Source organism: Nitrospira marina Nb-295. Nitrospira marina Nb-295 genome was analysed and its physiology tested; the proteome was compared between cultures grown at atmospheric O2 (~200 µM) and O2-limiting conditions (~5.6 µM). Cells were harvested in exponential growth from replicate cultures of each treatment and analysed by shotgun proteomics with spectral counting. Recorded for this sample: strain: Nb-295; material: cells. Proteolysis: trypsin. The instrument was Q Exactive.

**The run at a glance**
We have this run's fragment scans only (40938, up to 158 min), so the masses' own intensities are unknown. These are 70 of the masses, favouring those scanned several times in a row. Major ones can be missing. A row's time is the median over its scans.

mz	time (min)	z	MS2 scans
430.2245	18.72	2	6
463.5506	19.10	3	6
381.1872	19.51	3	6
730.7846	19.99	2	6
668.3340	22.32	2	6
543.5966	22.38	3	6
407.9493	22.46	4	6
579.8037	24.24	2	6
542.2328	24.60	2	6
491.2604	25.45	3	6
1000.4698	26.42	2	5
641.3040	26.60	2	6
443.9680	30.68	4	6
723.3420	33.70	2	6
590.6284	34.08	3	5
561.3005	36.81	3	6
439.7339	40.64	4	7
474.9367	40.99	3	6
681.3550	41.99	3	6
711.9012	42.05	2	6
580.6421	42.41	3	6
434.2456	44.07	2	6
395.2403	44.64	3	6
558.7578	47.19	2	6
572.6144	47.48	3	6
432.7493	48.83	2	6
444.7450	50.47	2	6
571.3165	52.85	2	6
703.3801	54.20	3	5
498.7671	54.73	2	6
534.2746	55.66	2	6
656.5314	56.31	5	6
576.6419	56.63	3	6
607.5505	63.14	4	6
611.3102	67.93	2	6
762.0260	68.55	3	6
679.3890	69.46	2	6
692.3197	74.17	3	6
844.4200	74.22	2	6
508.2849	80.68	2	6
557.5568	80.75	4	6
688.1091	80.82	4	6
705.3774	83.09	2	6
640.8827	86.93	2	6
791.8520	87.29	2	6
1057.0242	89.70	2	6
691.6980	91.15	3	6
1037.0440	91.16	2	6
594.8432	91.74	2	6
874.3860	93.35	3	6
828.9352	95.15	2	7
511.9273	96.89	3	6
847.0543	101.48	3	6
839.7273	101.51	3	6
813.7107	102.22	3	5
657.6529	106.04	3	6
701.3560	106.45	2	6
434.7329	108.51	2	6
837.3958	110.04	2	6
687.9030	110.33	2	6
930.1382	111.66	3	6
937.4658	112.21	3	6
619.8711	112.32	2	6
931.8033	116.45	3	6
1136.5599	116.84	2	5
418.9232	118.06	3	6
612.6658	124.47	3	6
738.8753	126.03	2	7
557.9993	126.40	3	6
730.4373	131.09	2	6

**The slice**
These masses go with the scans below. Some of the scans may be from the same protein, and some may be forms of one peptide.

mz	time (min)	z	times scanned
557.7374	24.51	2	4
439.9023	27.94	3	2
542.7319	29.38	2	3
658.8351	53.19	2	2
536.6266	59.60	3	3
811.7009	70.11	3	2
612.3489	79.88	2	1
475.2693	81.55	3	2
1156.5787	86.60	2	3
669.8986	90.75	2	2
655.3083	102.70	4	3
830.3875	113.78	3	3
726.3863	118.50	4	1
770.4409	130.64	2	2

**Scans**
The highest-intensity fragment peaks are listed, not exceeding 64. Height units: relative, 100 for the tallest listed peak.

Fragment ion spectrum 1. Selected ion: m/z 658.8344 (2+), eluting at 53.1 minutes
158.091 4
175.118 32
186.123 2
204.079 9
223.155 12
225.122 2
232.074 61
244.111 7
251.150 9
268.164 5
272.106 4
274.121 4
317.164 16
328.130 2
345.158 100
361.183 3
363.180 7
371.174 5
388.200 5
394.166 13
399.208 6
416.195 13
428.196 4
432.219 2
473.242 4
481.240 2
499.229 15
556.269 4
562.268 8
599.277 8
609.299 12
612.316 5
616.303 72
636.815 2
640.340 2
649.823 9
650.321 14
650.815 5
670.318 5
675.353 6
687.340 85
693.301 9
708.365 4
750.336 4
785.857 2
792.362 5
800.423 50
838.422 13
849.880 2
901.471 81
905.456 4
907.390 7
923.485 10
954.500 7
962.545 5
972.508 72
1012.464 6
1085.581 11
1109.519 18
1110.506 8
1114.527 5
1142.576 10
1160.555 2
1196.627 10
Top candidate: GC(+71.04)LATLAPGETGR - 70%
Ions assigned: 175.118 = y1; 616.303 = y6; 687.340 = y7; 800.423 = y8; 901.471 = y9; 972.508 = y10; 232.074 = b2; 345.158 = b3; 416.195 = b4; 158.091 = y1-NH3; 599.277 = y6-NH3; 670.318 = y7-NH3; 954.500 = y10-H2O; 499.229 = b5-H2O; 612.316 = b6-H2O; 204.079 = a2; 317.164 = a3; 388.200 = a4; 649.823 = prec-H2O++; 650.321 = prec-NH3++

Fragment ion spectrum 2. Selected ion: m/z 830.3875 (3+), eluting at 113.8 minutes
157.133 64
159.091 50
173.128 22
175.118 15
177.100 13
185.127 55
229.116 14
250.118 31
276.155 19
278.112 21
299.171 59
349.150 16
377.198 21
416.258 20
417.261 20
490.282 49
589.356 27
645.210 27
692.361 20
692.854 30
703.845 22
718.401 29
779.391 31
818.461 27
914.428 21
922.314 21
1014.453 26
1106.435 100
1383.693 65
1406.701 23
Top candidate: LANYAEYSGDPPDWAVEVLTEK with a sodium ion in place of a proton (+21.982 Da) (unlocalised) - 40%
Ions assigned: 276.155 = y2; 377.198 = y3; 490.282 = y4; 589.356 = y5; 718.401 = y6; 1383.693 = y12; 692.361 = y12++; 914.428 = y16++; 1014.453 = y18++; 185.127 = b2; 299.171 = b3; 1106.435 = b10; 157.133 = a2; 229.116 = int. VE; 250.118 = int. NY-CO; 278.112 = int. NY; 349.150 = int. ANY; 159.091 = imm W

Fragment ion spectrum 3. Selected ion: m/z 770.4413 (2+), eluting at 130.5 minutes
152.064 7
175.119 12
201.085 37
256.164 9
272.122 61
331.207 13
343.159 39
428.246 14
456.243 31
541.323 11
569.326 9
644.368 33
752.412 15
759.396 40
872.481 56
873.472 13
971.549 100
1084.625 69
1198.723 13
Top candidate: AEAALLLIDAVEGVR - 99%
Ions assigned: 175.119 = y1; 331.207 = y3; 971.549 = y9; 1084.625 = y10; 201.085 = b2; 272.122 = b3; 343.159 = b4; 456.243 = b5; 569.326 = b6; 428.246 = a5; 256.164 = int. AAL

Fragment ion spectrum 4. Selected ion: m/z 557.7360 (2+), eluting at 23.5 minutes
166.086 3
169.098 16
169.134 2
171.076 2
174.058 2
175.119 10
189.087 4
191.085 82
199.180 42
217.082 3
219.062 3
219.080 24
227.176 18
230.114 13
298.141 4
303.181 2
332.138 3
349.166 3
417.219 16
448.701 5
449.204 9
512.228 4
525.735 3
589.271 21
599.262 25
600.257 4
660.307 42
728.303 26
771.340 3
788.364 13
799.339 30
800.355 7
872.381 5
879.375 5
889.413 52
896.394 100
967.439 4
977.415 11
Top candidate: M(+15.99)APAESYC(+71.04)R - 90%
Ions assigned: 175.119 = y1; 349.166 = y2; 512.228 = y3; 599.262 = y4; 728.303 = y5; 799.339 = y6; 896.394 = y7; 448.701 = y7++; 967.439 = y8; 219.080 = b2; 332.138 = y2-NH3; 879.375 = y7-NH3; 191.085 = a2; 525.735 = prec-CH4SO++; 169.098 = int. AP; 189.087 = int. ES-CO; 217.082 = int. ES; 298.141 = int. PAE

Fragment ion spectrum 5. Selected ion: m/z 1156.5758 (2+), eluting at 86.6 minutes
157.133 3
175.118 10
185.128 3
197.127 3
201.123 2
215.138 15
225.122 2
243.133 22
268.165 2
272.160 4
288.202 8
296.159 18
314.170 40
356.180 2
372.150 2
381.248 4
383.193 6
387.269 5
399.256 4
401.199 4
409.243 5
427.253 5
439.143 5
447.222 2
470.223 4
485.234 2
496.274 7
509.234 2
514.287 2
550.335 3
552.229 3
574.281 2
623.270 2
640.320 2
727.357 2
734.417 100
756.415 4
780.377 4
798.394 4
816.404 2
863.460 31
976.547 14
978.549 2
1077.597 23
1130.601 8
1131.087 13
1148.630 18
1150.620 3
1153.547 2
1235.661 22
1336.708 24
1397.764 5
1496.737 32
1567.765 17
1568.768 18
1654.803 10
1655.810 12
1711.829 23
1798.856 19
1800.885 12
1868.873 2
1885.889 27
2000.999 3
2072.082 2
Top candidate: EIALSSGSAC(+57.02)TSATLEPSYVLR - 99%
Ions assigned: 175.118 = y1; 288.202 = y2; 387.269 = y3; 550.335 = y4; 734.417 = y6; 863.460 = y7; 976.547 = y8; 1077.597 = y9; 1148.630 = y10; 1235.661 = y11; 1336.708 = y12; 1496.737 = y13; 1567.765 = y14; 1654.803 = y15; 1711.829 = y16; 1798.856 = y17; 1885.889 = y18; 243.133 = b2; 314.170 = b3; 427.253 = b4; 514.287 = b5; 816.404 = b9; 1868.873 = y18-NH3; 225.122 = b2-H2O; 296.159 = b3-H2O; 409.243 = b4-H2O; 496.274 = b5-H2O; 727.357 = b8-H2O; 798.394 = b9-H2O; 215.138 = a2; 399.256 = a4; 157.133 = int. IA-CO; 185.128 = int. IA; 201.123 = int. LS; 272.160 = int. ALS; 447.222 = int. PSYV; 1568.768 = y14 iso1; 1655.810 = y15 iso1

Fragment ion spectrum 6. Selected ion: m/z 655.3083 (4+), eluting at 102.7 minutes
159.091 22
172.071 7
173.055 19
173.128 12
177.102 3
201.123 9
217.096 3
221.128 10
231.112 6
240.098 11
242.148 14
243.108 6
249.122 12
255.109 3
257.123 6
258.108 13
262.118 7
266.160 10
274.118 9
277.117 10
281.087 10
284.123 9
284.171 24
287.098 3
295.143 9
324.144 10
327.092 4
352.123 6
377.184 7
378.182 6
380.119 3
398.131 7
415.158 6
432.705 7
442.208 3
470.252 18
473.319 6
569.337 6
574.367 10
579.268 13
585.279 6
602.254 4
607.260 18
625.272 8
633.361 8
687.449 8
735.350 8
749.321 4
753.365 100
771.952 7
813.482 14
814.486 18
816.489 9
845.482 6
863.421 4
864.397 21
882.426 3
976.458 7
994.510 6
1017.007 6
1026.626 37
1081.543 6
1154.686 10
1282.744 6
Top candidate: GDGNAFNLKDDWGFSIQPADWHK - 90%
Ions assigned: 284.171 = y2; 470.252 = y3; 585.279 = y4; 753.365 = y6; 377.184 = y6++; 994.510 = y8; 1081.543 = y9; 735.350 = y18+++; 173.055 = b2; 415.158 = b5; 266.160 = y2-H2O; 863.421 = y7-H2O; 864.397 = y7-NH3; 432.705 = y7-NH3++; 327.092 = b4-NH3; 398.131 = b5-NH3; 243.108 = int. GNA; 284.123 = int. PAD; 287.098 = int. DGN; 607.260 = int. PADWH; 159.091 = imm W

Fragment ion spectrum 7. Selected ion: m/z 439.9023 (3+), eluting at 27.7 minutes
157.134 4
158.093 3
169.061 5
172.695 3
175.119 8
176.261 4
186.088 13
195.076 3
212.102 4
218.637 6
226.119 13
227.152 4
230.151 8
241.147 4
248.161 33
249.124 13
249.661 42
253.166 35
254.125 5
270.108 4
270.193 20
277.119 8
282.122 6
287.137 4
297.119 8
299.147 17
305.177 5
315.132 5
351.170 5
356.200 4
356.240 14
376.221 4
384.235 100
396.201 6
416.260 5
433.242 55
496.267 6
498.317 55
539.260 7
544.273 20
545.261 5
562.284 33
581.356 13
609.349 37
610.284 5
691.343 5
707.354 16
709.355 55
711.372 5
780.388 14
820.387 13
Top candidate: VR(+14.02)NPQFEGQTK - 90%
Ions assigned: 248.161 = y2; 376.221 = y3; 433.242 = y4; 562.284 = y5; 709.355 = y6; 270.193 = b2; 384.235 = b3; 241.147 = b4++; 609.349 = b5; 305.177 = b5++; 230.151 = y2-H2O; 544.273 = y5-H2O; 545.261 = y5-NH3; 691.343 = y6-H2O; 820.387 = y7-NH3; 253.166 = b2-NH3; 356.240 = a3; 581.356 = a5; 158.093 = int. GQ-CO; 186.088 = int. GQ; 212.102 = int. NP; 226.119 = int. PQ; 249.124 = int. FE-CO; 277.119 = int. FE; 287.137 = int. GQT; 297.119 = int. EGQ-H2O; 315.132 = int. EGQ

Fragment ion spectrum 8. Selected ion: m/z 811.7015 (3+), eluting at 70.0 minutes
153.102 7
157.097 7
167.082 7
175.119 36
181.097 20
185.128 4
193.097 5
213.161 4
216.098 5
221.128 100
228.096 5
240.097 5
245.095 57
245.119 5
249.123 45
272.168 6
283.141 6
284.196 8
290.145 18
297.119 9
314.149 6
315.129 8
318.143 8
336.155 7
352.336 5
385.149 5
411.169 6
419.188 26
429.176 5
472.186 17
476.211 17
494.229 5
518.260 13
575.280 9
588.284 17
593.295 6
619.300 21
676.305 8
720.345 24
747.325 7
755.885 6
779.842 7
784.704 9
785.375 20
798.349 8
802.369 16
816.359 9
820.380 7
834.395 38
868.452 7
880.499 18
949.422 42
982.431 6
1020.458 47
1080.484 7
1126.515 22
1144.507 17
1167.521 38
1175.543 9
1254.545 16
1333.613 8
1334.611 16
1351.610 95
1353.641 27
Top candidate: TFSTGVNGTPM(+15.99)PSFADSTSIEDR - 85%; or TFSTGVNGTPM(+15.99)PSFADSTTVDER - 5%
The fragments do not clearly separate these candidates.
Ions assigned, assuming the first: 175.119 = y1; 290.145 = y2; 419.188 = y3; 619.300 = y5; 720.345 = y6; 249.123 = b2; 336.155 = b3; 494.229 = b5; 593.295 = b6; 318.143 = b3-H2O; 476.211 = b5-H2O; 575.280 = b6-H2O; 747.325 = b8-NH3; 221.128 = a2

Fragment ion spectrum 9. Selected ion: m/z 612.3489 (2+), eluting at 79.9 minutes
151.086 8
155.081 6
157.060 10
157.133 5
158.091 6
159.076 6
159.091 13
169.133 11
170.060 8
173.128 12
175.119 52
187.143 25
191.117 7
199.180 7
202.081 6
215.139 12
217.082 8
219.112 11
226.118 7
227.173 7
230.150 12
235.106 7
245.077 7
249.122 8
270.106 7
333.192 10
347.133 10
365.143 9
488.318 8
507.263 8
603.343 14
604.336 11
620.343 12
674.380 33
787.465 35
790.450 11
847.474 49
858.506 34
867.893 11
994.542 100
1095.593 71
Top candidate: no confident match

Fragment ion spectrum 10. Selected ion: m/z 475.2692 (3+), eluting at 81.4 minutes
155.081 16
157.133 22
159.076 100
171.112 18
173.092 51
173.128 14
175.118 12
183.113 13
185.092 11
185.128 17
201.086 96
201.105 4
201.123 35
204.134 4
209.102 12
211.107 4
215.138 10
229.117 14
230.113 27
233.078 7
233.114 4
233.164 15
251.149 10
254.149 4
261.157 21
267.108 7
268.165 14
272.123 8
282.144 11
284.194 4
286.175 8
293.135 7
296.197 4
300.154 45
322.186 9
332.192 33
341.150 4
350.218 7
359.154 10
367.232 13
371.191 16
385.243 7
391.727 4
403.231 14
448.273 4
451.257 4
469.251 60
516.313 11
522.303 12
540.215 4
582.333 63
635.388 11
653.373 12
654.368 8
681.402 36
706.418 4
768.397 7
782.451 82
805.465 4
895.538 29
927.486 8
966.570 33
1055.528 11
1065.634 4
Top candidate: SAAEVALTVLHAGGK - 99%
Ions assigned: 204.134 = y2; 261.157 = y3; 332.192 = y4; 469.251 = y5; 582.333 = y6; 681.402 = y7; 782.451 = y8; 391.727 = y8++; 895.538 = y9; 448.273 = y9++; 966.570 = y10; 1065.634 = y11; 159.076 = b2; 230.113 = b3; 359.154 = b4; 157.133 = int. AL-CO; 171.112 = int. VA; 173.092 = int. AE-CO; 173.128 = int. TV-CO; 183.113 = int. TV-H2O; 185.128 = int. AL; 201.086 = int. AE; 201.123 = int. TV; 209.102 = int. HA; 211.107 = int. EV-H2O; 215.138 = int. LT; 229.117 = int. EV; 251.149 = int. LH; 268.165 = int. ALT-H2O; 272.123 = int. AAE; 282.144 = int. AEV-H2O; 284.194 = int. VAL; 286.175 = int. ALT; 300.154 = int. AEV; 322.186 = int. LHA; 350.218 = int. VLH; 371.191 = int. AAEV; 385.243 = int. VALT

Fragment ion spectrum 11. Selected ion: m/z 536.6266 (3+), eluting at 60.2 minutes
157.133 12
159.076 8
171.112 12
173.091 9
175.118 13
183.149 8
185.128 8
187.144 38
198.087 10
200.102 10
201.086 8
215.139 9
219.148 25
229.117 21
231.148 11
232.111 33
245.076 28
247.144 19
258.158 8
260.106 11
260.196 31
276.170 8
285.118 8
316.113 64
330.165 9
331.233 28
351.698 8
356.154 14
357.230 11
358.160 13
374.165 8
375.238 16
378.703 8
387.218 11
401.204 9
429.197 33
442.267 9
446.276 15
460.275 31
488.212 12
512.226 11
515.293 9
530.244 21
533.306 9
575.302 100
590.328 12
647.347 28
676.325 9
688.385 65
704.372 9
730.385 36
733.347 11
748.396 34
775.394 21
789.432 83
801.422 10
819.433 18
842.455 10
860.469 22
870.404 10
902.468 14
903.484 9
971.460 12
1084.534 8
Top candidate: none found

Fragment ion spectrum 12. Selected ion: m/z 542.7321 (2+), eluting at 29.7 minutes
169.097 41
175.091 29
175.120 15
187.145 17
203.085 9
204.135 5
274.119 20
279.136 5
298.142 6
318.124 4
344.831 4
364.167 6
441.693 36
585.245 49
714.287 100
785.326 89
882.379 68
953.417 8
Top candidate: MAPAESYC(+57.02)R - 99%
Ions assigned: 175.120 = y1; 585.245 = y4; 714.287 = y5; 785.326 = y6; 882.379 = y7; 441.693 = y7++; 953.417 = y8; 203.085 = b2; 318.124 = y2-NH3; 175.091 = a2; 169.097 = int. AP; 298.142 = int. PAE

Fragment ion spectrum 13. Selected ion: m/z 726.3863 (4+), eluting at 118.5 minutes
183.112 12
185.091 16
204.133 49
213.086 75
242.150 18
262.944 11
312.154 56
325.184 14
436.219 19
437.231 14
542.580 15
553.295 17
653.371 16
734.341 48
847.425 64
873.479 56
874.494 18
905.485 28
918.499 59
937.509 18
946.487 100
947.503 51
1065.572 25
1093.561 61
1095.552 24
Top candidate: IYDRGELVFPDVIEVFHPQVITMGK - 90%
Ions assigned: 204.133 = y2; 436.219 = y4; 873.479 = y8; 734.341 = b6; 847.425 = b7; 946.487 = b8; 1093.561 = b9; 918.499 = a8; 1065.572 = a9; 185.091 = int. PD-CO; 213.086 = int. PD; 312.154 = int. PDV; 325.184 = int. PQV

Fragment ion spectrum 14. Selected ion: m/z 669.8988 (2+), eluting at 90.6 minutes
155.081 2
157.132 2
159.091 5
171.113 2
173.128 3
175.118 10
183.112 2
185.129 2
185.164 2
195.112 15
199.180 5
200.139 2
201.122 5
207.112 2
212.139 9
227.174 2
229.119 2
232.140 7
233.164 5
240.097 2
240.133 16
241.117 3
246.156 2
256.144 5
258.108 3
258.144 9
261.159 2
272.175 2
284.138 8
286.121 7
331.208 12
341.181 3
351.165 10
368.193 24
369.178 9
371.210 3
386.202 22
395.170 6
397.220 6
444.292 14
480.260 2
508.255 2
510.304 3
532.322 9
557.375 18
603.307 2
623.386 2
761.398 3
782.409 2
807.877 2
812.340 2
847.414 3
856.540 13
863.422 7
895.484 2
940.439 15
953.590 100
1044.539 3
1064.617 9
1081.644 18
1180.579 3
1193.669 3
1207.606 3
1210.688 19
Top candidate: unassigned

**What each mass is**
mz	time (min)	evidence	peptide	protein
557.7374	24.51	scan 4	M(+15.99)APAESYC(+71.04)R	Ferredoxin oxidoreductase (A0ABM8QFF9)
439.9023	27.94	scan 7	VR(+14.02)NPQFEGQTK	gyrB
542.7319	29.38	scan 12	MAPAESYC(+57.02)R	Ferredoxin oxidoreductase (A0ABM8QFF9)
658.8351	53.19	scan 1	GC(+71.04)LATLAPGETGR (uncertain)	-
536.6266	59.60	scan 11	unknown	-
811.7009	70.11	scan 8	TFSTGVNGTPM(+15.99)PSFADSTSIEDR	-
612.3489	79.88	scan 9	unknown	-
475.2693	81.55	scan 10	SAAEVALTVLHAGGK	gyrB
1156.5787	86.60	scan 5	EIALSSGSAC(+57.02)TSATLEPSYVLR	iscS
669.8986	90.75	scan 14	unknown	-
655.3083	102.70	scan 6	GDGNAFNLKDDWGFSIQPADWHK	Putative Nitrite oxidoreductase, cytochrome c containing membrane subunit (A0A0K2GHE3)
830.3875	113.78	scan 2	LANYAEYSGDPPDWAVEVLTEK with a sodium ion in place of a proton (+21.982 Da) (unlocalised) (only a guess)	aclB, if the peptide is right
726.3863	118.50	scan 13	IYDRGELVFPDVIEVFHPQVITMGK	Ferredoxin oxidoreductase (A0ABM8QFF9)
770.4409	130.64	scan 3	AEAALLLIDAVEGVR	sulfate adenylyltransferase (A0ABM8QM90)

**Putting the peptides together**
- Scans 4, 12 and 13: 2 peptides of Ferredoxin oxidoreductase (NSPZN2_10340, A0ABM8QFF9, Nitrospira defluvii). These scans cover residues 48-56 and 62-86 of its 235 residues.
- Scans 7 and 10: 2 peptides of DNA gyrase subunit B (gyrB, A0A0K2G792, Nitrospira moscoviensis). These scans cover residues 98-112 and 335-345 of its 822 residues.